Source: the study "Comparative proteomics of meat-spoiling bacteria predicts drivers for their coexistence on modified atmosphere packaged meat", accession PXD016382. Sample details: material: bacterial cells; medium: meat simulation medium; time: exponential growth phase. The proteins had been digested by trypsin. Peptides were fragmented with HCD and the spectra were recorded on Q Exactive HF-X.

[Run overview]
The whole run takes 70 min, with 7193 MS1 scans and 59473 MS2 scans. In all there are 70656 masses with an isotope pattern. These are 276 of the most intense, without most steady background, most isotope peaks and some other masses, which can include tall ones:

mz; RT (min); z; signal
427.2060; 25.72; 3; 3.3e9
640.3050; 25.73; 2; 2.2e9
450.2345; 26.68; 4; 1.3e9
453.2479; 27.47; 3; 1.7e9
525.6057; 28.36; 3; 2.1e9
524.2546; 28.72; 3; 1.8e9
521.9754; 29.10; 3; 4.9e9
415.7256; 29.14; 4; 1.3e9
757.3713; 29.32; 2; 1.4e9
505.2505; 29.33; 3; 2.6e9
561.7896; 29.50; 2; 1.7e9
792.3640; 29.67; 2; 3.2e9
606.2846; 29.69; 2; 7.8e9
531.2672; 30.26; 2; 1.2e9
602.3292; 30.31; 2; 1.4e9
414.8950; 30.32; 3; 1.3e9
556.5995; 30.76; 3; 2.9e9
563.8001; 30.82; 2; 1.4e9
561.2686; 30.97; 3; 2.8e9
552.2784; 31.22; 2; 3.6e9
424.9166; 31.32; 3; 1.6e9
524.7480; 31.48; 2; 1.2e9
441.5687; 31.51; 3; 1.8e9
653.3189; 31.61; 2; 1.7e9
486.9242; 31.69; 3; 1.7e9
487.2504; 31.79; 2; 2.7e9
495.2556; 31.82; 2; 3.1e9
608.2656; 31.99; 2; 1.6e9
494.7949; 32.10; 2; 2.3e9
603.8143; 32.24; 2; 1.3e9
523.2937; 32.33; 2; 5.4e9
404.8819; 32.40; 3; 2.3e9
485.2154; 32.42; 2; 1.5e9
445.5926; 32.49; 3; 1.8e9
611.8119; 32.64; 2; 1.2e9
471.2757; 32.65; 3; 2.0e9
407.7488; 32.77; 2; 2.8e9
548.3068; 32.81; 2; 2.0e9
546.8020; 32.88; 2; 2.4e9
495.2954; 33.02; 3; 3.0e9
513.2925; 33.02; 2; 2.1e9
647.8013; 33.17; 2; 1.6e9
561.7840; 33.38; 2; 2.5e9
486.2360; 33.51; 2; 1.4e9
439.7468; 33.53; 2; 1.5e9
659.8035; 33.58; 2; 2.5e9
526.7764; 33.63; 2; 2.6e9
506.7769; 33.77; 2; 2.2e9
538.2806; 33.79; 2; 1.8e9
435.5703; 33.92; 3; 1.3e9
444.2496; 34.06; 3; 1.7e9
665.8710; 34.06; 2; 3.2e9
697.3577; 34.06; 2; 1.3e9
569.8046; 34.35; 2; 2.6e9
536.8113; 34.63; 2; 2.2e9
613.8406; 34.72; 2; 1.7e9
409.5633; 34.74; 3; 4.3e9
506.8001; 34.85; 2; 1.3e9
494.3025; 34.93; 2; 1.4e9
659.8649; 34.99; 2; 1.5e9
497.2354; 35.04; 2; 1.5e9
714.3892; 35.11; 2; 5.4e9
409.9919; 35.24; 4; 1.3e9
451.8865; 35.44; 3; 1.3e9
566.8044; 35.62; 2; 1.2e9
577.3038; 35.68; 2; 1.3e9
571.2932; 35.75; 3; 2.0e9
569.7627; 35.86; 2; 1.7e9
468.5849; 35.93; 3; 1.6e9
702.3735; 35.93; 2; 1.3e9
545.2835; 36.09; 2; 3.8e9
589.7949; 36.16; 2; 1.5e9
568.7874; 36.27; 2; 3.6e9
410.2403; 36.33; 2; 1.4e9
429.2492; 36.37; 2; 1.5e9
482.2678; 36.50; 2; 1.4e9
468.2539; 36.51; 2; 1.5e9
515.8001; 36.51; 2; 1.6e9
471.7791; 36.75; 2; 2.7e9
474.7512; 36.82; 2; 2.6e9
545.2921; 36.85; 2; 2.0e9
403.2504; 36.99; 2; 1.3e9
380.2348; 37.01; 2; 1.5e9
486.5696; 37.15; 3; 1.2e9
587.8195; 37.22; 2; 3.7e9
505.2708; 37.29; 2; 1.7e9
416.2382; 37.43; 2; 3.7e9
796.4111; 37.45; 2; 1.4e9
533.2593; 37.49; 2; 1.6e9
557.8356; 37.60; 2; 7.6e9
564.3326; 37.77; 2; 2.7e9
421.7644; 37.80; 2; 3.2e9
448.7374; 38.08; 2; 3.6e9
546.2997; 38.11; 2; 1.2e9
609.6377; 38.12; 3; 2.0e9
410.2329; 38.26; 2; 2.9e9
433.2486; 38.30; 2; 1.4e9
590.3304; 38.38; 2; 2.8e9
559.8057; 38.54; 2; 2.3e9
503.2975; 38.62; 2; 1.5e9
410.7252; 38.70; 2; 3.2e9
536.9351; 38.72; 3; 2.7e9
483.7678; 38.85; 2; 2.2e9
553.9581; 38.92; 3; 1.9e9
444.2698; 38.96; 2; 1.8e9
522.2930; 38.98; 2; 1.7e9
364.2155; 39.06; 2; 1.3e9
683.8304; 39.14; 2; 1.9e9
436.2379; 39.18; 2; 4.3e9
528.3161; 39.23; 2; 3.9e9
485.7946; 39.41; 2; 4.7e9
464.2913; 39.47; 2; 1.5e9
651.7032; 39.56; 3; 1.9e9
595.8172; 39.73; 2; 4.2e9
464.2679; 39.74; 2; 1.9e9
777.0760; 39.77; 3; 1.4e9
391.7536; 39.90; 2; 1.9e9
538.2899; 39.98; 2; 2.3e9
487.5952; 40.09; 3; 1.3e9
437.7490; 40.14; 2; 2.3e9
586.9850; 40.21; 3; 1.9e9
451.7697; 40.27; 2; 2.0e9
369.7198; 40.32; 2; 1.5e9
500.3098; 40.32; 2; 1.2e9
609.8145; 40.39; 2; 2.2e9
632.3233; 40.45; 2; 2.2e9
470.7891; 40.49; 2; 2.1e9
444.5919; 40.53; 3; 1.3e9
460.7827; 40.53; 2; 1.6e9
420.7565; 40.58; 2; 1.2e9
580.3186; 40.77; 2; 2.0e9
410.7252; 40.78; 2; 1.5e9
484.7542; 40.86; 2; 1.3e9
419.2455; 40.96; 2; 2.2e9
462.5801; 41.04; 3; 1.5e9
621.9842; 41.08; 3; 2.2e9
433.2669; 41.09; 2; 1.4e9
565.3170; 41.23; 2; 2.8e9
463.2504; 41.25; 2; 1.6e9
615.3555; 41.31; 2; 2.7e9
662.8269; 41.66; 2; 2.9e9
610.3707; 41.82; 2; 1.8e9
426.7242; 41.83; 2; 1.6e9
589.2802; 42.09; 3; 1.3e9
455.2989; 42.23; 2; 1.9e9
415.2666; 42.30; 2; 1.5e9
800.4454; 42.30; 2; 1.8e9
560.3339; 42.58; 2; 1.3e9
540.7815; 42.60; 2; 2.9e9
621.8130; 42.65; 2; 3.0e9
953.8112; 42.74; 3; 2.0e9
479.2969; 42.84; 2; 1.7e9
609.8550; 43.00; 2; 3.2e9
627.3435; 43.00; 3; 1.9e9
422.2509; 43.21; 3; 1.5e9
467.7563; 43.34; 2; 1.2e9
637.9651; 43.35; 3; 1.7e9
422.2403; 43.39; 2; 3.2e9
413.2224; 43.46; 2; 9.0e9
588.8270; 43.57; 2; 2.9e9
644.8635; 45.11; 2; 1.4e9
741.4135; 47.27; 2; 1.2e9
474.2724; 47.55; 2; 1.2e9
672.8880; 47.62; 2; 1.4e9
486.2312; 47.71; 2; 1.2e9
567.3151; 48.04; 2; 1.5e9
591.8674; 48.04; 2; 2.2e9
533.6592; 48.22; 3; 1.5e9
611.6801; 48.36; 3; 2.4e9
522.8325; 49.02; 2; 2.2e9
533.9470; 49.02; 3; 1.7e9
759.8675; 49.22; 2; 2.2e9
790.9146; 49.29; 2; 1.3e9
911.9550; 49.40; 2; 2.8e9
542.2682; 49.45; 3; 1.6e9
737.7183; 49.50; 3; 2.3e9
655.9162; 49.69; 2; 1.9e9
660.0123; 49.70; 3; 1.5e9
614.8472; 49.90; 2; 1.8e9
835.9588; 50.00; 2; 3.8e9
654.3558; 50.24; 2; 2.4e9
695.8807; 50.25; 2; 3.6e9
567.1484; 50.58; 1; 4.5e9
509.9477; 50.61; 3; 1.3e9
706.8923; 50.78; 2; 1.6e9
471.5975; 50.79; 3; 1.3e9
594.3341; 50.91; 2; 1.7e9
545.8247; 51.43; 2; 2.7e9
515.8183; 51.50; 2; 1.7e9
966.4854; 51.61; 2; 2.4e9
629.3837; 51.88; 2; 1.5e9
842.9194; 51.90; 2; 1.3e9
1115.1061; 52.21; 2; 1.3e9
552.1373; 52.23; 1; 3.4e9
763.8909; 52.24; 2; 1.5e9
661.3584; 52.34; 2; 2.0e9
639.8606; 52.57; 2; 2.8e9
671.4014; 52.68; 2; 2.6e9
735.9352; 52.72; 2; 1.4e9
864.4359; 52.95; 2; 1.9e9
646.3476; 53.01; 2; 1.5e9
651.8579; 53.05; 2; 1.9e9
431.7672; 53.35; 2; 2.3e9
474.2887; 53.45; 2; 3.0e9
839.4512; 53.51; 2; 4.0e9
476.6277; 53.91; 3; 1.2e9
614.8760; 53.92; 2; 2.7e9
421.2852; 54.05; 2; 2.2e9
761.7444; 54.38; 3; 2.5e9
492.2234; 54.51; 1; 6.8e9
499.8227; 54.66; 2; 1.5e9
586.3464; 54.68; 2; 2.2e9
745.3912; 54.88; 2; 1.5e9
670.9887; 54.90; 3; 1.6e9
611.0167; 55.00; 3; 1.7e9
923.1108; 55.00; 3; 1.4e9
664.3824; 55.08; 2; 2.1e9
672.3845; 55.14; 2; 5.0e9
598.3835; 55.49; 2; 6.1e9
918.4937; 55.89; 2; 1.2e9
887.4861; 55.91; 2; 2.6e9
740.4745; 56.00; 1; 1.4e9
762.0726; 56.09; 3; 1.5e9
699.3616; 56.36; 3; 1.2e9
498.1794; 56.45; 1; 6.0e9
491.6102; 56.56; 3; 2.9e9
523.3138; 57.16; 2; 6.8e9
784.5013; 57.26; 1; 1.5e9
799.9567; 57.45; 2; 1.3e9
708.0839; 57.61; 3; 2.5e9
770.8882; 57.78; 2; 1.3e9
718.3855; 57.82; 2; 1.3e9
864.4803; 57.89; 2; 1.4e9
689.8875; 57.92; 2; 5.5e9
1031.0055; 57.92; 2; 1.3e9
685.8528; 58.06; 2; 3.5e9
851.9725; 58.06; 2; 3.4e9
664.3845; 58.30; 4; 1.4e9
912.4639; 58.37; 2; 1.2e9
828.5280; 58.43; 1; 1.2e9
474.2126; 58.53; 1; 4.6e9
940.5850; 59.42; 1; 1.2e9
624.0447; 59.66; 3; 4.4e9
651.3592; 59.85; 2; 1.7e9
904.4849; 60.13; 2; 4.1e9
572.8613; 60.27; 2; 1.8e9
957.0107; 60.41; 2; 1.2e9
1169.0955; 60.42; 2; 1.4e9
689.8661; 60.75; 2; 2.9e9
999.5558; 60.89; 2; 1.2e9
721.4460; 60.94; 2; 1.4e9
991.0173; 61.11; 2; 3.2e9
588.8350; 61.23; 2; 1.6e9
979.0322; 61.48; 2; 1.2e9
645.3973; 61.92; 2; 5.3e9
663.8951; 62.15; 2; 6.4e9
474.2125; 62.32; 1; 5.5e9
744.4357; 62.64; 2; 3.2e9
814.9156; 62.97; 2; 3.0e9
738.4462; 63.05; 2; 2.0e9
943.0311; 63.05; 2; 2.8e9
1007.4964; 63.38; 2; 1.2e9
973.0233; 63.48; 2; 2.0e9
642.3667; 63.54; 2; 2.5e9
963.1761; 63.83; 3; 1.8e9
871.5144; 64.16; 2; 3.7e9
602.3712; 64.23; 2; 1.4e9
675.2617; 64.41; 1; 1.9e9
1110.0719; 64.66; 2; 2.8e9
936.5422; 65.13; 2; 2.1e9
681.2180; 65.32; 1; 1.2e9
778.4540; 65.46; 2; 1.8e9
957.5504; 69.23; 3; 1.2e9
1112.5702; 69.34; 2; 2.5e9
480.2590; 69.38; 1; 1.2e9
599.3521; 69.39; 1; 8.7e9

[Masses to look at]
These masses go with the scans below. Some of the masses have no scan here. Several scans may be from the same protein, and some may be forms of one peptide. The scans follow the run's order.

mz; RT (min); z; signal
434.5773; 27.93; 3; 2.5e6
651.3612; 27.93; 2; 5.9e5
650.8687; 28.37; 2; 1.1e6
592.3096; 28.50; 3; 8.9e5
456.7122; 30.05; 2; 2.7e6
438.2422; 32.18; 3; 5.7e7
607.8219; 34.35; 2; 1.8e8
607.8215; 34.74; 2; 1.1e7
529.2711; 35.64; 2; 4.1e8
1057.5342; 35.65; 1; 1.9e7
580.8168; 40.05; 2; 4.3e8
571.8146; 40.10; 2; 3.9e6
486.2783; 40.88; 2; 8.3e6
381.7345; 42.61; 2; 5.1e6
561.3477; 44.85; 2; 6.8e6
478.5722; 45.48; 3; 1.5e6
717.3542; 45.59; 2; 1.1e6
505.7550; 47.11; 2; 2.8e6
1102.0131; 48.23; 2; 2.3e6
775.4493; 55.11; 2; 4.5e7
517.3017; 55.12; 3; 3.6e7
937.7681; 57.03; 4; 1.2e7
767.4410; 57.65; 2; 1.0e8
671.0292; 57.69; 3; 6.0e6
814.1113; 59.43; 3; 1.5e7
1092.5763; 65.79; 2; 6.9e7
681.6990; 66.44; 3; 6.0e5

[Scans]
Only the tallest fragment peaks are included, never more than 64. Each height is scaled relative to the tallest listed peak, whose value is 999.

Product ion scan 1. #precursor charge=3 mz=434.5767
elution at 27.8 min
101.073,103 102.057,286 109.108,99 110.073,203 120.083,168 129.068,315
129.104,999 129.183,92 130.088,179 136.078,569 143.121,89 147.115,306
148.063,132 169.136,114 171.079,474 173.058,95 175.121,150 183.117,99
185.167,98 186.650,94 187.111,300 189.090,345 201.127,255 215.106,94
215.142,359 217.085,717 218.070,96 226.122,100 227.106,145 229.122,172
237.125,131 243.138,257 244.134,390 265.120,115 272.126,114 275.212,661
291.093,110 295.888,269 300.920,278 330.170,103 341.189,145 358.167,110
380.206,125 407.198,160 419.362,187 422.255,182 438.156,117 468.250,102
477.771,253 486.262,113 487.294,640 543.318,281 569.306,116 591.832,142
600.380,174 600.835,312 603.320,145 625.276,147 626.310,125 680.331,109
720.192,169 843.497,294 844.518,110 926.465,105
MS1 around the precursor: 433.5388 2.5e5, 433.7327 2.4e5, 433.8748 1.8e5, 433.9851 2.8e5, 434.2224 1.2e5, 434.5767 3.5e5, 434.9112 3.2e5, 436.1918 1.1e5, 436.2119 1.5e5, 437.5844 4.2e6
Marked peaks: [(102.06, "immonium E"), (129.10, "y1-H2O"), (130.09, "y1-NH3"), (147.12, "y1"), (187.11, "y3-NH3^2+"), (189.09, "a2"), (217.09, "b2"), (275.21, "y2"), (330.17, "b3"), (341.19, "internal-PDK"), (358.17, "internal-DLE"), (422.26, "y7^2+"), (477.77, "y8-H2O^2+"), (486.26, "internal-LEN(deam)K"), (487.29, "y4"), (543.32, "y9^2+"), (569.31, "b10-H2O^2+"), (591.83, "y10-H2O^2+"), (600.38, "y5"), (600.84, "y10^2+"), (843.50, "y7")]
Proposed sequence: TDLEN(deam)KLPDKK, 98%
Protein: Universal stress protein (MX635_04995, A0AAW8RC87)

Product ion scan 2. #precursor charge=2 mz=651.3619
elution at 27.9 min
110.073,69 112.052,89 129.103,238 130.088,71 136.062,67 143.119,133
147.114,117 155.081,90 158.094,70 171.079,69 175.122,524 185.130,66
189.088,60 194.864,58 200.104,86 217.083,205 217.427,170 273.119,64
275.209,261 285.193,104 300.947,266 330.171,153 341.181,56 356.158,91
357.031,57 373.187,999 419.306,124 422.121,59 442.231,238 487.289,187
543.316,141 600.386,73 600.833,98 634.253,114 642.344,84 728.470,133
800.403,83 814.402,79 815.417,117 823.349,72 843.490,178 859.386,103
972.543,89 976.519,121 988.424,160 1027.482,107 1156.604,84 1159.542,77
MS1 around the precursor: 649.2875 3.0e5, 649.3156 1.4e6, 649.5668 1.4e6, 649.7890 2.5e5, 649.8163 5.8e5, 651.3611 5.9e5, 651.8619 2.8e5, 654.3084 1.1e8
The same neutral mass as scan 1, at another charge and at about the same time. Shared peaks include that scan's b2, b3, y1, y2, y4, y7, y9^2+ and y10^2+.
Marked peaks: [(129.10, "y1-H2O"), (130.09, "y1-NH3"), (147.11, "y1"), (189.09, "a2"), (217.08, "b2"), (275.21, "y2"), (330.17, "b3"), (341.18, "internal-PDK"), (487.29, "y4"), (543.32, "y9^2+"), (600.83, "y10^2+"), (642.34, "precursor-H2O^2+"), (728.47, "y6"), (815.42, "b7"), (843.49, "y7"), (972.54, "y8")]
Proposed sequence: TDLEN(deam)KLPDKK, 99%
Protein: Universal stress protein (MX635_04995, A0AAW8RC87)

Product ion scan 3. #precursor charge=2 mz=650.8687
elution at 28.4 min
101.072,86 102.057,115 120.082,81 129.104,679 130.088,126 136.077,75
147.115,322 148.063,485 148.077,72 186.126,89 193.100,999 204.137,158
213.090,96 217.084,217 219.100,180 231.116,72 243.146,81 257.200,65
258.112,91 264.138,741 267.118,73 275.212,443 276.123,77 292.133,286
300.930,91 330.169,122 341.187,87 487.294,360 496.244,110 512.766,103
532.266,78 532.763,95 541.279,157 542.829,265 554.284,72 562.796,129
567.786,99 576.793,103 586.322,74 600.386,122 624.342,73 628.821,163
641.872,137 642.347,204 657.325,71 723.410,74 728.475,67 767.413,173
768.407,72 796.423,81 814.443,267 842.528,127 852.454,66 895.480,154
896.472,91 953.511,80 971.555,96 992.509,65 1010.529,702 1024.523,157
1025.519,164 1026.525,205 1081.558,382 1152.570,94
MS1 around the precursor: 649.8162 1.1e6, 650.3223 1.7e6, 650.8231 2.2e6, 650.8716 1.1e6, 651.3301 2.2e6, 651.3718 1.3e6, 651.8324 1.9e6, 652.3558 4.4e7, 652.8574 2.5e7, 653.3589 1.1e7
Against scan 1, this peptide measures about 0.99 Da lighter. Recurring here: scan 1's b2, b3, y1, y2 and y4. Moved by the same mass, divided by the ion's charge: scan 1's y7 to 842.53, y9^2+ to 542.83.
Marked peaks: [(102.06, "immonium E"), (129.10, "y1-H2O"), (130.09, "y1-NH3"), (147.12, "y1"), (217.08, "b2"), (257.20, "y2-H2O"), (275.21, "y2"), (330.17, "b3"), (341.19, "internal-PDK"), (487.29, "y4"), (542.83, "y9^2+"), (728.48, "y6"), (796.42, "b7-H2O"), (814.44, "b7"), (842.53, "y7"), (1026.53, "b9")]
Proposed sequence: TDLENKLPDKK, 99%
Protein: Universal stress protein (MX635_04995, A0AAW8RC87)

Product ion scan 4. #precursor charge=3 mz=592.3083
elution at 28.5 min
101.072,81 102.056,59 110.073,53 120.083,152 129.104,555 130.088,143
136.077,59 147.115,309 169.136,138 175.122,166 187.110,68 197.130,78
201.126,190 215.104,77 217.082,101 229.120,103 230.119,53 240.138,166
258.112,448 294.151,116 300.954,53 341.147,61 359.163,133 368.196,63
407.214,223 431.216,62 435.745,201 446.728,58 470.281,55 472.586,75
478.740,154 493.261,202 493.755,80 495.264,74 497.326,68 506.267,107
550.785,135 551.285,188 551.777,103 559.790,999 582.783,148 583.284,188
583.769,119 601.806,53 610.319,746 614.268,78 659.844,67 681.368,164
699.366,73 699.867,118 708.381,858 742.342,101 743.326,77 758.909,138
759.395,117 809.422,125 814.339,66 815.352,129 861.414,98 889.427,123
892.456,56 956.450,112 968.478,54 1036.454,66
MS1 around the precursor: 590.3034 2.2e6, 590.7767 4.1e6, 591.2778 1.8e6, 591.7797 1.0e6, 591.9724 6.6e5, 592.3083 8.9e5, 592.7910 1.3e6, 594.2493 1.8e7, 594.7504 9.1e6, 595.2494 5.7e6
Marked peaks: no ion series assigned
Proposed sequence: unidentified

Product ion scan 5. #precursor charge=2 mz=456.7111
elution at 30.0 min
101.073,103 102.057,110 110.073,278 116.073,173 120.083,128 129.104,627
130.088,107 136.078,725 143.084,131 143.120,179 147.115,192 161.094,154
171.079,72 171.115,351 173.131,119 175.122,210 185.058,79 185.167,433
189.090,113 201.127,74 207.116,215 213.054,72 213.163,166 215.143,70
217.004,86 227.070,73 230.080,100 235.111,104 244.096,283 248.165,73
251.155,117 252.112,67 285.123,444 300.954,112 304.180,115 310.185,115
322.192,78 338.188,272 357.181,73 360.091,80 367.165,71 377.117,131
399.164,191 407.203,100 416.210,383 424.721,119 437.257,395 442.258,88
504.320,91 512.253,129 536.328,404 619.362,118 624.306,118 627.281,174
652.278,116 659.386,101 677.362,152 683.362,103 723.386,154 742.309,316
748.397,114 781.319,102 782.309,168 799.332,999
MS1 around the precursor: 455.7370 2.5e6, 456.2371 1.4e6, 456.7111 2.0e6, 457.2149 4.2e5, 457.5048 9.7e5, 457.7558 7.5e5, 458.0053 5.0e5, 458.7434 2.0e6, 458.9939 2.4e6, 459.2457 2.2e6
Marked peaks: [(102.06, "immonium E"), (110.07, "immonium H"), (143.12, "a2"), (171.12, "b2"), (285.12, "y2"), (399.16, "y3"), (512.25, "y4"), (627.28, "y5"), (742.31, "y6"), (781.32, "y7-H2O"), (782.31, "y7-NH3"), (799.33, "y7")]
Proposed sequence: LGDDLNHE, 99%
Protein: PadR family transcriptional regulator (CKN69_02175, A0A2R8A2M7)
Another precursor seems to contribute: DNM(ox)VVYR [z=2] - y1 175.12, b2 230.08, y2 338.19, b3 377.12, y3 437.26, y4 536.33, y5 683.36

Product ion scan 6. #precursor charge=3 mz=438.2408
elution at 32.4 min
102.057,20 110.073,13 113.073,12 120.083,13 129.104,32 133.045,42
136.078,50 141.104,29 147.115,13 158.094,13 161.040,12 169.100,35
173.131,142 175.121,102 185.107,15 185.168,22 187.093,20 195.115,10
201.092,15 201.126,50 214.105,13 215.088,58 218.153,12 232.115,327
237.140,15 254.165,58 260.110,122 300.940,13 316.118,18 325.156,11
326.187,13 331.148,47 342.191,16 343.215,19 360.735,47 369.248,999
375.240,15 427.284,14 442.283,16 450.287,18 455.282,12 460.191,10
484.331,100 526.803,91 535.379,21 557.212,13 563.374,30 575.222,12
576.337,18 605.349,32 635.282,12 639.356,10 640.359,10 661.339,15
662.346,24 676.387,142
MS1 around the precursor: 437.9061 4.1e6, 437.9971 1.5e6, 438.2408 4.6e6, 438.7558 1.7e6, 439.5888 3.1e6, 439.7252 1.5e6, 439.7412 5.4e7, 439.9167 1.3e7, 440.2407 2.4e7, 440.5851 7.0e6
Marked peaks: [(102.06, "immonium E"), (133.05, "a1"), (158.09, "y1-NH3"), (175.12, "y1"), (201.09, "internal-AE"), (232.12, "a2"), (254.17, "internal-PR"), (260.11, "b2"), (316.12, "internal-AED"), (331.15, "b3"), (360.74, "y6-NH3^2+"), (369.25, "y6^2+"), (450.29, "internal-PRPV"), (460.19, "b4"), (484.33, "y4"), (526.80, "y9^2+"), (557.21, "b5-H2O"), (563.37, "internal-PRPVI"), (575.22, "b5"), (576.34, "y10^2+")]
Proposed sequence: C(cam)VAEDPRPVIR selected as M+1, 99%
Protein: tRNA epoxyqueuosine(34) reductase QueG (queG, A0A7Z8CY23)

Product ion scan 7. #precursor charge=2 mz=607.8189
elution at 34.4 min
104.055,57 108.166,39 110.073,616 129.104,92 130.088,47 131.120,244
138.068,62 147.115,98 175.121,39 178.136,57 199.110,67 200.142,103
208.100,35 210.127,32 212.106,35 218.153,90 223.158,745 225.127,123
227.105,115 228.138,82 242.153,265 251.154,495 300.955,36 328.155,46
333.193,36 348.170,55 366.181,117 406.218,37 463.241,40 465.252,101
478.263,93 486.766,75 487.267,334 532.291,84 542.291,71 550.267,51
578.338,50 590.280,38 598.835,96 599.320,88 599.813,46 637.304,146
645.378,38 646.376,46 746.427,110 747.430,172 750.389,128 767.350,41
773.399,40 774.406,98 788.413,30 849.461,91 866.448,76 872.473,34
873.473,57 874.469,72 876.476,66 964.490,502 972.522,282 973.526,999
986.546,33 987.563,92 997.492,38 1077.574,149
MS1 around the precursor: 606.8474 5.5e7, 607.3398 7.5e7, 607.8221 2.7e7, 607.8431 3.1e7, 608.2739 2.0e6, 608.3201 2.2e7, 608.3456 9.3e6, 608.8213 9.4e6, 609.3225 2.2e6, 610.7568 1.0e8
Marked peaks: [(104.06, "immonium M"), (110.07, "immonium H"), (129.10, "y1-H2O"), (130.09, "y1-NH3"), (147.12, "y1"), (200.14, "y2-H2O"), (218.15, "y2"), (223.16, "a2"), (251.15, "b2"), (333.19, "b6^2+"), (348.17, "b3-H2O"), (366.18, "b3"), (406.22, "y4"), (463.24, "y5"), (465.25, "b4"), (550.27, "y6"), (578.34, "b5"), (637.30, "y7"), (750.39, "y8"), (849.46, "y9"), (866.45, "b9"), (964.49, "y10"), (997.49, "b10"), (1077.57, "y11")]
Proposed sequence: HIDVISSGGMAK, 90%
Protein: RNA-binding protein (CKN69_02510, A0A5F0MY46)
Another precursor seems to contribute: IQPETIAQASR [z=2] - y1 175.12, b2 242.15, y5 532.29, y6 645.38, y7 746.43, y9 972.52

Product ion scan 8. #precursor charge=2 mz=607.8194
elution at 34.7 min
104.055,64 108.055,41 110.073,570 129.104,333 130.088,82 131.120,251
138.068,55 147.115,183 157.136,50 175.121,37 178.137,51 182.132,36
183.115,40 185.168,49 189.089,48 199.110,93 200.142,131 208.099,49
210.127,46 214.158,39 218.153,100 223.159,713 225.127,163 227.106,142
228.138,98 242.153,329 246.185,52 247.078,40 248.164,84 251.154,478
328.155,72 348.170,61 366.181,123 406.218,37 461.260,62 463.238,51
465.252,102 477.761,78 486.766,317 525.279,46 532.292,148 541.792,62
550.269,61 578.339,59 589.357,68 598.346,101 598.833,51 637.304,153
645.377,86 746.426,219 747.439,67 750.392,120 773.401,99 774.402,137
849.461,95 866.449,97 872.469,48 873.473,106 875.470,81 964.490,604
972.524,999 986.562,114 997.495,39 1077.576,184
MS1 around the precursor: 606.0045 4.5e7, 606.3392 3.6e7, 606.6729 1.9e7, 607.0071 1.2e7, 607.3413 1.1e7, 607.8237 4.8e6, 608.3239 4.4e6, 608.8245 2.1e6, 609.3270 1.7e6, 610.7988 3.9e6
Same precursor as scan 7 and at about the same time. The peaks in common include that scan's y4, y5, y6, y7, y8, y9, y10 and y11.
Marked peaks: [(104.06, "immonium M"), (110.07, "immonium H"), (129.10, "y1-H2O"), (130.09, "y1-NH3"), (147.12, "y1"), (200.14, "y2-H2O"), (218.15, "y2"), (223.16, "a2"), (251.15, "b2"), (348.17, "b3-H2O"), (366.18, "b3"), (406.22, "y4"), (463.24, "y5"), (465.25, "b4"), (550.27, "y6"), (578.34, "b5"), (637.30, "y7"), (750.39, "y8"), (849.46, "y9"), (866.45, "b9"), (964.49, "y10"), (997.50, "b10"), (1077.58, "y11")]
Proposed sequence: HIDVISSGGMAK, 99%
Protein: RNA-binding protein (CKN69_02510, A0A5F0MY46)
Another precursor seems to contribute: IQPETIAQASR [z=2] - y1 175.12, b2 242.15, y5 532.29, y6 645.38, y7 746.43, y8 875.47, y9 972.52

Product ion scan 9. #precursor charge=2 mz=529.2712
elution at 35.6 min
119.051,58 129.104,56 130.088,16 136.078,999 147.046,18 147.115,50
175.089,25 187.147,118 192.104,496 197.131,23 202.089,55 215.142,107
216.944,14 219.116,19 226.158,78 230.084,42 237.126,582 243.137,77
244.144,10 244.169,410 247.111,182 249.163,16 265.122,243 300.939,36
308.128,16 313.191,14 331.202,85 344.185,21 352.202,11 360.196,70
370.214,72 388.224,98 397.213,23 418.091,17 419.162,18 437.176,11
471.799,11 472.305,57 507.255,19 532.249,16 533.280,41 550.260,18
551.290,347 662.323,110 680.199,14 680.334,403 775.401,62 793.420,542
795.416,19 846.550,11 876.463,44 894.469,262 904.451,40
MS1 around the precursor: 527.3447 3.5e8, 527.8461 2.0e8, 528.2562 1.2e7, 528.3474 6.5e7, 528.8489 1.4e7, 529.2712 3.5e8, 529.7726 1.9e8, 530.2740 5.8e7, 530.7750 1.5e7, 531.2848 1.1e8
Marked peaks: [(129.10, "y1-H2O"), (130.09, "y1-NH3"), (136.08, "immonium Y"), (147.12, "y1"), (187.15, "internal-TI-CO"), (197.13, "internal-TI-H2O"), (215.14, "internal-TI"), (226.16, "y2-H2O"), (237.13, "a2"), (243.14, "internal-IE"), (244.17, "y2"), (247.11, "b2-H2O"), (265.12, "b2"), (308.13, "internal-YGS"), (313.19, "y3-H2O"), (331.20, "y3"), (344.19, "internal-TIE"), (360.20, "b3-H2O"), (370.21, "y4-H2O"), (388.22, "y4"), (397.21, "y7^2+"), (437.18, "internal-EYGS"), (507.26, "b4"), (533.28, "y5-H2O"), (551.29, "y5"), (662.32, "y6-H2O"), (680.33, "y6"), (793.42, "y7"), (876.46, "y8-H2O"), (894.47, "y8")]
Proposed sequence: YTIEYGSPK, 99%
Protein: Universal stress protein (MX635_04995, A0AAW8RC87)

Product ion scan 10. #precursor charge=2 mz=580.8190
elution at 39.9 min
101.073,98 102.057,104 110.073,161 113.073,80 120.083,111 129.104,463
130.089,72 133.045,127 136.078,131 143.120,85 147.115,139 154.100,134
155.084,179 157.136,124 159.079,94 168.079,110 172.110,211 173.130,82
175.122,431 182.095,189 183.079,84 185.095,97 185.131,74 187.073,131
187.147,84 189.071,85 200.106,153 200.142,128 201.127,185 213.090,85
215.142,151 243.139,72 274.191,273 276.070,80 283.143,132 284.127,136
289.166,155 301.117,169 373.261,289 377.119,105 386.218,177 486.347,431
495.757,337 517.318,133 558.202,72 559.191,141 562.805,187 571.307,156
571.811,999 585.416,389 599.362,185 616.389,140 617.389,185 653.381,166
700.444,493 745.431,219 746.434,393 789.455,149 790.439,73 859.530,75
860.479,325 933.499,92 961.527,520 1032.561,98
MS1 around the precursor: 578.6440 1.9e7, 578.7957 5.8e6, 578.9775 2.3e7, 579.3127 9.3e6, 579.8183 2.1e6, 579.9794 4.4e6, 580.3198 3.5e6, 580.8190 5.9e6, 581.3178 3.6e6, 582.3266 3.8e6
Marked peaks: [(101.07, "a1"), (133.05, "immonium C(cam)"), (172.11, "a2"), (175.12, "y1"), (182.10, "b2-H2O"), (183.08, "b2-NH3"), (200.11, "b2"), (274.19, "y2"), (276.07, "internal-C(cam)D"), (283.14, "b3-H2O"), (284.13, "b3-NH3"), (373.26, "y3"), (377.12, "internal-TC(cam)D"), (486.35, "y4"), (558.20, "b5-H2O"), (559.19, "b5-NH3"), (571.81, "precursor-H2O^2+"), (585.42, "y5"), (700.44, "y6"), (860.48, "y7"), (961.53, "y8"), (1032.56, "y9")]
Proposed sequence: QATC(cam)DVLVVR, 99%
Protein: Universal stress protein (MX635_04995, A0AAW8RC87)
Another precursor seems to contribute: GENIEVTGAIR [z=2] - b2 187.07, b3 301.12, y5 517.32, y6 616.39, y7 745.43

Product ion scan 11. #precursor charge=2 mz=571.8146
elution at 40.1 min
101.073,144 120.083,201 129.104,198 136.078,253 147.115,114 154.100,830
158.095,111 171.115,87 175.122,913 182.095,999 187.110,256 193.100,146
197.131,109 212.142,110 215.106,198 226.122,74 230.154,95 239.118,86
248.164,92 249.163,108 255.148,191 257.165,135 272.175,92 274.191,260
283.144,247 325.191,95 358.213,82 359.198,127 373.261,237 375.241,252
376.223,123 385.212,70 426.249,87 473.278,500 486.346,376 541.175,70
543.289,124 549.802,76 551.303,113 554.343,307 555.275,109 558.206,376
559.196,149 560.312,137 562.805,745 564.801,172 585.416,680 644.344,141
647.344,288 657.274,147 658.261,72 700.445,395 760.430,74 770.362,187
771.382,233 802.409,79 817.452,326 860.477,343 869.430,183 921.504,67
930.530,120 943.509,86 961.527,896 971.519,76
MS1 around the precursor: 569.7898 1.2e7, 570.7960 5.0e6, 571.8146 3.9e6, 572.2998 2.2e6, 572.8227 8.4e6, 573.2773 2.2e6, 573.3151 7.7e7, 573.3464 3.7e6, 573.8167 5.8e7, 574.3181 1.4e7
Marked peaks: no ion series assigned
Proposed sequence: no peptide assigned

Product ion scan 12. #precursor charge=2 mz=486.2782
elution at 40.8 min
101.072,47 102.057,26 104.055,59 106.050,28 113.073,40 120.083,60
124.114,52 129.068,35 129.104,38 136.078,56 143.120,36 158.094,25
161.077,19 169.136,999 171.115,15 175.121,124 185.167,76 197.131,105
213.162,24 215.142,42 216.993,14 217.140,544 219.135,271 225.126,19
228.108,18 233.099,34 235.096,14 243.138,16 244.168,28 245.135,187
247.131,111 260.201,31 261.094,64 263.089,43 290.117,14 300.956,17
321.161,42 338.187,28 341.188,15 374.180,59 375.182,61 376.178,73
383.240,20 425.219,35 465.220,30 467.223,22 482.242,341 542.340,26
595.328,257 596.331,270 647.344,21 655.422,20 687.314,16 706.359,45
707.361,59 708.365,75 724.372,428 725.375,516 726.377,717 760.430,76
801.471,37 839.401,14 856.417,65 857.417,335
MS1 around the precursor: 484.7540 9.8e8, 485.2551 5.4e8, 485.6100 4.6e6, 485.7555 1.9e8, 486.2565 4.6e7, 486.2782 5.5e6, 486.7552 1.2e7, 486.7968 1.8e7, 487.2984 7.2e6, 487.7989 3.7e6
Marked peaks: [(101.07, "immonium Q"), (104.06, "immonium M"), (161.08, "a2"), (244.17, "y2"), (341.19, "y3-NH3"), (542.34, "y5"), (596.33, "b6-H2O"), (655.42, "y6")]
Proposed sequence: GMQLALNPK, 60%
Protein: Cys-tRNA(Pro)/Cys-tRNA(Cys) deacylase (CKN69_12885, A0A2R8A1S7), if the peptide is right

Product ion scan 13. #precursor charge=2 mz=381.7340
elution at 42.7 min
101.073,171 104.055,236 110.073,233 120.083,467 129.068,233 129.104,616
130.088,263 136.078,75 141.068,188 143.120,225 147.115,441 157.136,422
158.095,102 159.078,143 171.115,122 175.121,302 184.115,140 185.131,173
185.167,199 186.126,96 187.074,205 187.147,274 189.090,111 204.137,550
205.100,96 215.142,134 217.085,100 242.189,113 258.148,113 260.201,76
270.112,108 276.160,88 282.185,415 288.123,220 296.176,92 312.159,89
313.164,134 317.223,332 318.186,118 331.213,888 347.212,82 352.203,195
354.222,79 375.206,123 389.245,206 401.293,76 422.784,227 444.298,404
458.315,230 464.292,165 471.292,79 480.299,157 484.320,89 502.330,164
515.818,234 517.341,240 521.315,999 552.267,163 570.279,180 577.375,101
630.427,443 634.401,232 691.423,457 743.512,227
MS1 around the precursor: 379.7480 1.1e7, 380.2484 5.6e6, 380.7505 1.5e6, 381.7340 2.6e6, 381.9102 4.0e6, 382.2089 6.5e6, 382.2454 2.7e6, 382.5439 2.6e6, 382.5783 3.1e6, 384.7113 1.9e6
Marked peaks: [(101.07, "a2"), (120.08, "immonium F"), (129.07, "b2"), (129.10, "y1-H2O"), (130.09, "y1-NH3"), (147.12, "y1"), (186.13, "y2-H2O"), (204.14, "y2"), (317.22, "y3"), (318.19, "internal-LGF"), (375.21, "internal-GLGF"), (464.29, "y4"), (521.32, "y5"), (634.40, "y6"), (691.42, "y7")]
Proposed sequence: AGLGFIGK, 99%
Protein: tRNA epoxyqueuosine(34) reductase QueG (queG, A0A7Z8CY23)
Another precursor seems to contribute: IADTLLKLEK [z=3] - b2 185.13, y2 276.16, y3 389.25, y4 517.34, y5 630.43, y6 743.51

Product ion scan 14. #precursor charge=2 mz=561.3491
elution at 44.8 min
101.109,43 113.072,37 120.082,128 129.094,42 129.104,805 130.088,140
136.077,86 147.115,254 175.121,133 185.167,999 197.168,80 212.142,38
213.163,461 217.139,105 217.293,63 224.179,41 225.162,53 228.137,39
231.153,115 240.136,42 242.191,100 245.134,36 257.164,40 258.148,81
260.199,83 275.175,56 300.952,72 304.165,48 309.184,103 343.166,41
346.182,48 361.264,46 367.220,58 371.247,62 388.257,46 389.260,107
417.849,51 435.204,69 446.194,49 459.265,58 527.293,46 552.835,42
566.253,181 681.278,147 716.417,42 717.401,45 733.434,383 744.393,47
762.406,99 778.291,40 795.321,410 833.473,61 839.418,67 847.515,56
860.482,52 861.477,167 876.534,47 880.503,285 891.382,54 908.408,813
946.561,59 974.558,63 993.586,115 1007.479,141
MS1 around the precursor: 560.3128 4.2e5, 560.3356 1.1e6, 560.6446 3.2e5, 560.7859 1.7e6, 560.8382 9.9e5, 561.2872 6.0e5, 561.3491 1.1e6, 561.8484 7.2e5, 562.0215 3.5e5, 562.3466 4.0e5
Marked peaks: [(101.11, "a1"), (120.08, "immonium F"), (129.10, "y1-H2O"), (130.09, "y1-NH3"), (147.12, "y1"), (224.18, "b2-H2O"), (225.16, "b2-NH3"), (242.19, "b2"), (257.16, "y2-H2O"), (258.15, "y2-NH3"), (275.18, "y2"), (346.18, "internal-FPT"), (361.26, "a3"), (367.22, "y6^2+"), (371.25, "b3-H2O"), (388.26, "y3"), (389.26, "b3"), (459.27, "internal-LFPT"), (552.84, "precursor-NH3^2+"), (716.42, "b6-H2O"), (717.40, "b6-NH3"), (733.43, "y6"), (847.52, "b7"), (880.50, "y7"), (993.59, "y8")]
Proposed sequence: KLFPTFIQK, 99%
Protein: Cys-tRNA(Pro)/Cys-tRNA(Cys) deacylase (CKN69_12885, A0A2R8A1S7)

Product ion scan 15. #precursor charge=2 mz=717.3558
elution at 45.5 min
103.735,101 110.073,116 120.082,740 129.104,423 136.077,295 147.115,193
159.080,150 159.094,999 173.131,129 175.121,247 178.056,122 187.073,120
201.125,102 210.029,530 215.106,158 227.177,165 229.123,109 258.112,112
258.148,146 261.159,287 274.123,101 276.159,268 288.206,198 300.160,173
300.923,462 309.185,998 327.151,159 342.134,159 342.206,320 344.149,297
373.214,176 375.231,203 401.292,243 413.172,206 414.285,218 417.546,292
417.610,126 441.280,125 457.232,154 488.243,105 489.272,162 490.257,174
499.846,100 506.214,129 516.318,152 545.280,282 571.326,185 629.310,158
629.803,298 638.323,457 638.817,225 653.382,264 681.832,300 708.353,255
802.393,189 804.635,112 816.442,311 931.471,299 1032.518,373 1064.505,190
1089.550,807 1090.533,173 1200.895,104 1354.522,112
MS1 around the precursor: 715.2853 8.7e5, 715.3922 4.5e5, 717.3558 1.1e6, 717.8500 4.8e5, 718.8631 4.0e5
Marked peaks: [(110.07, "immonium H"), (136.08, "immonium Y"), (159.08, "b2"), (159.09, "immonium W"), (175.12, "y1"), (288.21, "y2"), (327.15, "b3-H2O"), (342.21, "internal-DIL"), (401.29, "y3"), (457.23, "y7-H2O^2+"), (516.32, "y4"), (545.28, "y9^2+"), (629.31, "y10-H2O^2+"), (629.80, "y10-NH3^2+"), (638.32, "y10^2+"), (653.38, "y5"), (681.83, "y11^2+"), (708.35, "precursor-H2O^2+"), (816.44, "y6"), (931.47, "y7"), (1032.52, "y8"), (1089.55, "y9")]
Proposed sequence: ASWGTDYHDILR, 99%
Protein: tRNA epoxyqueuosine(34) reductase QueG (queG, A0A7Z8CY23)

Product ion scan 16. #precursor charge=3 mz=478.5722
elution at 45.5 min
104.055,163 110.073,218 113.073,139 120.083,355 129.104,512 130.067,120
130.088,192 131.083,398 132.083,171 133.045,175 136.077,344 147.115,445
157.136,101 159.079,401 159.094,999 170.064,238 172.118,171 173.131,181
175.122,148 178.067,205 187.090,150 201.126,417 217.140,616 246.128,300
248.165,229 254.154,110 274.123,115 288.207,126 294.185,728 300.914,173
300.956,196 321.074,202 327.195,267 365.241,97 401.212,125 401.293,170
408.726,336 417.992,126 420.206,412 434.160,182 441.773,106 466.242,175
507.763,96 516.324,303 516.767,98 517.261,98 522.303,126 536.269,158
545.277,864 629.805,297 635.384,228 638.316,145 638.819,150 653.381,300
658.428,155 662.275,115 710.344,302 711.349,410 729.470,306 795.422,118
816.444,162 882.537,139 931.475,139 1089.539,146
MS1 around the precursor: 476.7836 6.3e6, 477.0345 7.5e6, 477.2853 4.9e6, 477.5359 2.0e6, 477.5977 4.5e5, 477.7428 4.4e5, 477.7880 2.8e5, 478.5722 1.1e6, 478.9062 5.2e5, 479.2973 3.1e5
Same neutral mass as scan 15, in a different charge state and at about the same time. The peaks in common include scan 15's y3, y4, y5, y6, y7, y9, y9^2+ and y10^2+.
Marked peaks: [(110.07, "immonium H"), (131.08, "a2"), (136.08, "immonium Y"), (159.08, "b2"), (159.09, "immonium W"), (175.12, "y1"), (288.21, "y2"), (327.20, "y5^2+"), (401.29, "y3"), (408.73, "y6^2+"), (466.24, "y7^2+"), (507.76, "y8-H2O^2+"), (516.32, "y4"), (516.77, "y8^2+"), (536.27, "y9-H2O^2+"), (545.28, "y9^2+"), (629.81, "y10-NH3^2+"), (638.32, "y10^2+"), (638.82, "y10^2+ isotope"), (653.38, "y5"), (816.44, "y6"), (931.48, "y7"), (1089.54, "y9")]
Proposed sequence: ASWGTDYHDILR, 99%
Protein: tRNA epoxyqueuosine(34) reductase QueG (queG, A0A7Z8CY23)

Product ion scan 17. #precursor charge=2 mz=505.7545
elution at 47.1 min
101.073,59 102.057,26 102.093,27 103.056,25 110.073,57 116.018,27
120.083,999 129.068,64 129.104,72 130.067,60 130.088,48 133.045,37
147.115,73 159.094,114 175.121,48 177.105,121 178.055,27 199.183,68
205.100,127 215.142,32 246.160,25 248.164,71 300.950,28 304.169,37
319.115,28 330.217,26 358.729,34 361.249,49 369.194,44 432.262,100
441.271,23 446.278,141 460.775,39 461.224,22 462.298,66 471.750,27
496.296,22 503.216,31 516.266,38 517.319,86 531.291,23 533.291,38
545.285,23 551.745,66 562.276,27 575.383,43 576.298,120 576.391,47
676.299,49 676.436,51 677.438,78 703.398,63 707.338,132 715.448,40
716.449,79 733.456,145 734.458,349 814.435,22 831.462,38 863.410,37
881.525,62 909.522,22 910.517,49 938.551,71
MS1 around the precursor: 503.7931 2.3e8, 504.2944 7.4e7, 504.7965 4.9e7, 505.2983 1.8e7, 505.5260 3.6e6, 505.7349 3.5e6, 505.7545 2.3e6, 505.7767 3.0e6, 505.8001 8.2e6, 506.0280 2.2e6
Marked peaks: [(120.08, "immonium F"), (159.09, "immonium W"), (175.12, "y1"), (177.11, "a2"), (205.10, "b2"), (304.17, "b3"), (576.30, "y5"), (707.34, "y6")]
Proposed sequence: FGVMAGSWR, 98%
Protein: tRNA epoxyqueuosine(34) reductase QueG (queG, A0A7Z8CY23)
Another precursor seems to contribute: AGFGTLTLTK [z=2] - b2 129.07, y1 147.12, y2 248.16, y3 361.25, y4 462.30, y5 575.38, y6 676.44, y7 733.46

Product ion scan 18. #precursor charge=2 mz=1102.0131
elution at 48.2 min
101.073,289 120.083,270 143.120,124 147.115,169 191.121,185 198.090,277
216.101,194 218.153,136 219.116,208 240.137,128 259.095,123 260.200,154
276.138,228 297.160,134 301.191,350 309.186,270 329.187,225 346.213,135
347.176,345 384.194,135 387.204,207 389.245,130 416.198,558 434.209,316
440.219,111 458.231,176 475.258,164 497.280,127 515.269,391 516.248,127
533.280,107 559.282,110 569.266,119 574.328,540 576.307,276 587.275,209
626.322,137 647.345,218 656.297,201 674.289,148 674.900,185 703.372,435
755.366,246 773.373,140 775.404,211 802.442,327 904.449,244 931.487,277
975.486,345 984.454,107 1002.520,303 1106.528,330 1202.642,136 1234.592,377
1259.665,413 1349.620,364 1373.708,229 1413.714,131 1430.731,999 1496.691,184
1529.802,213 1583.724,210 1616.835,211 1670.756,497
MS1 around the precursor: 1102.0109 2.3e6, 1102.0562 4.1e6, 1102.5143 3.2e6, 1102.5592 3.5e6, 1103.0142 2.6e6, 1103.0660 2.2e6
Marked peaks: [(101.07, "immonium Q"), (120.08, "immonium F"), (147.12, "y1"), (191.12, "a2"), (198.09, "internal-QS-H2O"), (216.10, "internal-QS"), (218.15, "y2"), (219.12, "b2"), (276.14, "internal-FQ"), (329.19, "y3-NH3"), (346.21, "y3"), (347.18, "b3"), (416.20, "b4-H2O"), (434.21, "b4"), (458.23, "y4-NH3"), (475.26, "y4"), (515.27, "b5-H2O"), (516.25, "b5-NH3"), (533.28, "b5"), (559.28, "y5-NH3"), (576.31, "y5"), (647.35, "y6"), (775.40, "y7"), (904.45, "y8"), (975.49, "y9"), (984.45, "y19-NH3^2+"), (1106.53, "y10"), (1234.59, "y12"), (1349.62, "y13"), (1496.69, "y14"), (1583.72, "y15"), (1670.76, "y16")]
Proposed sequence: AFQSVSSFDGAMAEQATEQAK, 99%
Protein: Universal stress protein (MX635_04995, A0AAW8RC87)

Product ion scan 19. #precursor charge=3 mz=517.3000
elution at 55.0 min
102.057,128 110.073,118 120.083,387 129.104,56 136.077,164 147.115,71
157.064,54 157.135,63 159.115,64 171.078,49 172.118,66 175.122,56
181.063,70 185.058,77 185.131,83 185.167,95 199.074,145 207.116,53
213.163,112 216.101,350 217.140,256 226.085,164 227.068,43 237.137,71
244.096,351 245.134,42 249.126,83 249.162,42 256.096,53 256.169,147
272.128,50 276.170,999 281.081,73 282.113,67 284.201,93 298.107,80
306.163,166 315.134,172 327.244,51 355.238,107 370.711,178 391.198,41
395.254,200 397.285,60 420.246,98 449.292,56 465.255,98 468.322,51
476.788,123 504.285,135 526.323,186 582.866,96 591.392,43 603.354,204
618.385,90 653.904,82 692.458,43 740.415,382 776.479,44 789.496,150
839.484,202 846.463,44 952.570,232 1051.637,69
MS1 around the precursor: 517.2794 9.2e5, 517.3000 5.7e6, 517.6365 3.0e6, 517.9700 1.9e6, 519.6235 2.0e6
Marked peaks: [(102.06, "immonium E"), (110.07, "immonium H"), (157.14, "internal-AL-CO"), (175.12, "y1"), (185.13, "internal-AL"), (185.17, "internal-LV-CO"), (213.16, "internal-LV"), (216.10, "a2"), (226.09, "b2-H2O"), (227.07, "b2-NH3"), (237.14, "internal-VH"), (244.10, "b2"), (256.17, "internal-AAL"), (272.13, "internal-EAA"), (276.17, "y2"), (284.20, "internal-ALV"), (298.11, "b3-NH3"), (315.13, "b3"), (355.24, "internal-AALV"), (370.71, "y6^2+"), (391.20, "y3"), (397.29, "internal-ALVL"), (420.25, "y7^2+"), (449.29, "internal-VLVH"), (465.26, "internal-HVID"), (476.79, "y8^2+"), (504.29, "y4"), (526.32, "y9^2+"), (582.87, "y10^2+"), (603.35, "y5"), (618.39, "y11^2+"), (653.90, "y12^2+"), (740.42, "y6"), (839.48, "y7"), (952.57, "y8"), (1051.64, "y9")]
Proposed sequence: NEAALVLVHVIDTR, 99%
Protein: Universal stress protein (MX635_04995, A0AAW8RC87)

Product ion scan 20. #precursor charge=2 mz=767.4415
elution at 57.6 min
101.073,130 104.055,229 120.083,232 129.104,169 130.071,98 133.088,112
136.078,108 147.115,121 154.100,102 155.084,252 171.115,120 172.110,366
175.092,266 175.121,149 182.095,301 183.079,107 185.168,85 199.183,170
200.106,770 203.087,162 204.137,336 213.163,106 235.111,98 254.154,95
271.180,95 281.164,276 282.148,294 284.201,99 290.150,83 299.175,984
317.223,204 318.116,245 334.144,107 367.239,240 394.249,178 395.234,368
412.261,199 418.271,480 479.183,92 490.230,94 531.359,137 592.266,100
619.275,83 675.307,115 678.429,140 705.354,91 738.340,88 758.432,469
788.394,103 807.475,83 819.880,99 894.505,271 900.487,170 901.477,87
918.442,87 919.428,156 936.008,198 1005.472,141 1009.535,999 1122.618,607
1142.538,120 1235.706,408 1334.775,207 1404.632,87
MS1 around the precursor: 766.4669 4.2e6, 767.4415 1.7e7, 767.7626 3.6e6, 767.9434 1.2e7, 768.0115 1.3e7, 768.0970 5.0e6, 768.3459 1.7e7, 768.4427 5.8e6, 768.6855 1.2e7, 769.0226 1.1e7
Marked peaks: [(101.07, "a1"), (120.08, "immonium F"), (129.10, "y1-H2O"), (147.12, "y1"), (171.12, "internal-AV"), (172.11, "a2"), (182.10, "b2-H2O"), (183.08, "b2-NH3"), (185.17, "internal-VL-CO"), (200.11, "b2"), (204.14, "y2"), (213.16, "internal-VL"), (271.18, "a3"), (281.16, "b3-H2O"), (282.15, "b3-NH3"), (284.20, "internal-AVL"), (299.18, "b3"), (317.22, "y3"), (394.25, "b4-H2O"), (395.23, "b4-NH3"), (412.26, "b4"), (418.27, "y4"), (479.18, "internal-DSEF"), (531.36, "y5"), (678.43, "y6"), (758.43, "precursor-H2O^2+"), (807.48, "y7"), (894.51, "y8"), (1009.54, "y9"), (1122.62, "y10"), (1235.71, "y11"), (1334.78, "y12")]
Proposed sequence: QAVLIDSEFITLGK, 99%
Protein: RNA-binding protein (CKN69_02510, A0A5F0MY46)

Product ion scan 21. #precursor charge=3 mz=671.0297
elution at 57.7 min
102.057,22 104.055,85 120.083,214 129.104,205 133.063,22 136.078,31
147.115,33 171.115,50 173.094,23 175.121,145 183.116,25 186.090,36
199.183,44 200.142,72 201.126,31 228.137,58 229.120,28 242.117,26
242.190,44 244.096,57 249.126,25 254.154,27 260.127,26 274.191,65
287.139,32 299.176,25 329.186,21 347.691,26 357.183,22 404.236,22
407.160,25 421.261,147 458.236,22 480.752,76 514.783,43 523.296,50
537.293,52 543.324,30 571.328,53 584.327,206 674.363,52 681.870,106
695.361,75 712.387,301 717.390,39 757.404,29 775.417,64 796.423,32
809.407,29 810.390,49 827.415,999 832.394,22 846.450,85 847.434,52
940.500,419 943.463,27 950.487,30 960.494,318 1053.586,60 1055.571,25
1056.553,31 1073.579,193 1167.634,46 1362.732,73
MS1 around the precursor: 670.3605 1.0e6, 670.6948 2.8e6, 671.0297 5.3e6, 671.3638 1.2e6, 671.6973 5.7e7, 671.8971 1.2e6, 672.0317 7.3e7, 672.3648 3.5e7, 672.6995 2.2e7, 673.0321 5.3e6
Marked peaks: [(102.06, "immonium E"), (120.08, "immonium F"), (129.10, "y1-H2O"), (147.12, "y1"), (171.12, "b2"), (681.87, "y11^2+"), (717.39, "y12^2+"), (796.42, "y14^2+"), (1362.73, "y11")]
Proposed sequence: IGFTSAAPFTELEEKLEK selected as M+1, 90%
Protein: tRNA epoxyqueuosine(34) reductase QueG (queG, A0A7Z8CY23)

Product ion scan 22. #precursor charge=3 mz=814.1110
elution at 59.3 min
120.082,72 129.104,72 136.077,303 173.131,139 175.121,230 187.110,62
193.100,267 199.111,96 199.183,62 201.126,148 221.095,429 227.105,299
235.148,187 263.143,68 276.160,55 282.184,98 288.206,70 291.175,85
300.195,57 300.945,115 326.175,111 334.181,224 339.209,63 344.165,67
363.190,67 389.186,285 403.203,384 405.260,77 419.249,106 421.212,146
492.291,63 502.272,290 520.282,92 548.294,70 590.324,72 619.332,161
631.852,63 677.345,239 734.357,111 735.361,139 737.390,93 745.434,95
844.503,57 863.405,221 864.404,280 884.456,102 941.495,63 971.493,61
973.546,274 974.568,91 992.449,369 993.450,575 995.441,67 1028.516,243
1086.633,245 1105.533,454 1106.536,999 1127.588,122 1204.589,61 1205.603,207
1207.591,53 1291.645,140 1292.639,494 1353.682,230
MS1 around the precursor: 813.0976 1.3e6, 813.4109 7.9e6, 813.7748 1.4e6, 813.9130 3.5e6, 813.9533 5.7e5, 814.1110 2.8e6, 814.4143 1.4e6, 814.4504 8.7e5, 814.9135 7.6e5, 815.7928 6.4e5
Marked peaks: [(120.08, "immonium F"), (129.10, "y1-H2O"), (136.08, "immonium Y"), (276.16, "y2"), (326.18, "internal-PEV"), (363.19, "y3"), (590.32, "y5"), (677.35, "y12^2+"), (737.39, "y6"), (745.43, "b7"), (844.50, "b8"), (884.46, "y7"), (971.49, "y8"), (973.55, "b9"), (1028.52, "y9"), (1086.63, "b10"), (1127.59, "y10"), (1353.68, "y12")]
Proposed sequence: KIYPGSVVEIPEVGSFFVQSEK selected as M+1, 99%
Protein: RNA-binding protein (CKN69_02510, A0A5F0MY46)

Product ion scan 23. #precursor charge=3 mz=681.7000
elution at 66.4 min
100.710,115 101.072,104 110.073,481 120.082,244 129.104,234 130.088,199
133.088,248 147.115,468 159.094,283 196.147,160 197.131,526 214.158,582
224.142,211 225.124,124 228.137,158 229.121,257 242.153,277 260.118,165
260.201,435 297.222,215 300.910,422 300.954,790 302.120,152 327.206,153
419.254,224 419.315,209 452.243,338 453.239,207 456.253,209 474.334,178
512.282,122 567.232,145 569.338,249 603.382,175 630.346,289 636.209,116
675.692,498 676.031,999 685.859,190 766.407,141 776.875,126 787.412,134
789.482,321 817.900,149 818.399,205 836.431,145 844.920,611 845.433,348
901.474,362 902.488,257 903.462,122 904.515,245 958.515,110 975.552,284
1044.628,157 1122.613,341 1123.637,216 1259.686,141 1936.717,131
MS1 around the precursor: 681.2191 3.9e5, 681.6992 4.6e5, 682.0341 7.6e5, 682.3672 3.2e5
Marked peaks: [(101.07, "a1"), (110.07, "immonium H"), (120.08, "immonium F"), (129.10, "y1-H2O"), (130.09, "y1-NH3"), (147.12, "y1"), (159.09, "immonium W"), (214.16, "a2"), (224.14, "b2-H2O"), (225.12, "b2-NH3"), (229.12, "internal-ID"), (242.15, "b2"), (260.20, "y2"), (302.12, "internal-DW"), (452.24, "b7-H2O^2+"), (453.24, "b4-NH3"), (474.33, "y4"), (603.38, "y5"), (630.35, "y11^2+"), (675.69, "precursor-H2O^3+"), (676.03, "precursor-NH3^3+"), (685.86, "y12-NH3^2+"), (766.41, "b6-H2O"), (776.88, "b13-NH3^2+"), (787.41, "y13^2+"), (789.48, "y7"), (836.43, "y14-NH3^2+"), (844.92, "y14^2+"), (901.47, "y15^2+"), (903.46, "b7-H2O"), (904.52, "y8"), (958.52, "y9-NH3"), (975.55, "y9"), (1122.61, "y10"), (1259.69, "y11")]
Proposed sequence: QLIDWQHFADSVETIIK, 99%
Protein: PadR family transcriptional regulator (CKN69_02175, A0A2R8A2M7)

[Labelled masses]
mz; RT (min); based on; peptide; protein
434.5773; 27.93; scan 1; TDLEN(deam)KLPDKK; Universal stress protein (A0AAW8RC87)
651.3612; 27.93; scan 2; TDLEN(deam)KLPDKK; Universal stress protein (A0AAW8RC87)
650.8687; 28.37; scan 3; TDLENKLPDKK; Universal stress protein (A0AAW8RC87)
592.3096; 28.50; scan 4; not assigned; -
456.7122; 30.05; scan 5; LGDDLNHE; PadR family transcriptional regulator (A0A2R8A2M7)
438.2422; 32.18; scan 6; C(cam)VAEDPRPVIR selected as M+1; queG
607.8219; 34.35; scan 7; HIDVISSGGMAK; RNA-binding protein (A0A5F0MY46)
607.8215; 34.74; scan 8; HIDVISSGGMAK; RNA-binding protein (A0A5F0MY46)
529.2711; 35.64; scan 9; YTIEYGSPK; Universal stress protein (A0AAW8RC87)
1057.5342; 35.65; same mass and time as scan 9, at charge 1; YTIEYGSPK; Universal stress protein (A0AAW8RC87)
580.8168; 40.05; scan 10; QATC(cam)DVLVVR; Universal stress protein (A0AAW8RC87)
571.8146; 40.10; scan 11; not assigned; -
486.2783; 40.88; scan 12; GMQLALNPK (uncertain); Cys-tRNA(Pro)/Cys-tRNA(Cys) deacylase (A0A2R8A1S7), if the peptide is right
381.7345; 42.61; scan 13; AGLGFIGK; queG
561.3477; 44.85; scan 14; KLFPTFIQK; Cys-tRNA(Pro)/Cys-tRNA(Cys) deacylase (A0A2R8A1S7)
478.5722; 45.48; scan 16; ASWGTDYHDILR; queG
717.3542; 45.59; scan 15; ASWGTDYHDILR; queG
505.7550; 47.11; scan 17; FGVMAGSWR; queG
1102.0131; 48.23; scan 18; AFQSVSSFDGAMAEQATEQAK; Universal stress protein (A0AAW8RC87)
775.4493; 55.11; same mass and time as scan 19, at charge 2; NEAALVLVHVIDTR; Universal stress protein (A0AAW8RC87)
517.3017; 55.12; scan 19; NEAALVLVHVIDTR; Universal stress protein (A0AAW8RC87)
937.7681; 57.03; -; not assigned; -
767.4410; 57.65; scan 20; QAVLIDSEFITLGK; RNA-binding protein (A0A5F0MY46)
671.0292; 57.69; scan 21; IGFTSAAPFTELEEKLEK selected as M+1; queG
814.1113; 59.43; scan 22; KIYPGSVVEIPEVGSFFVQSEK selected as M+1; RNA-binding protein (A0A5F0MY46)
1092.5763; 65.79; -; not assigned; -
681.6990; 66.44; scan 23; QLIDWQHFADSVETIIK; PadR family transcriptional regulator (A0A2R8A2M7)

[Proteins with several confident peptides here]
- Scans 1, 2, 3, 9, 10, 18 and 19: 5 peptides of Universal stress protein (MX635_04995, A0AAW8RC87). These scans cover residues 32-66, 86-94 and 135-155 of its 157 residues.
- Scans 5 and 23: 2 peptides of PadR family transcriptional regulator (CKN69_02175, A0A2R8A2M7). These scans cover residues 85-109 of its 109 residues.
- Scans 6, 13, 15, 16, 17 and 21: 5 peptides of tRNA epoxyqueuosine(34) reductase QueG (queG, A0A7Z8CY23). These scans cover residues 31-48, 108-119, 156-163, 296-304 and 332-342 of its 389 residues.
- Scans 7, 8, 20 and 22: 3 peptides of RNA-binding protein (CKN69_02510, A0A5F0MY46). These scans cover residues 3-16, 20-31 and 52-73 of its 80 residues.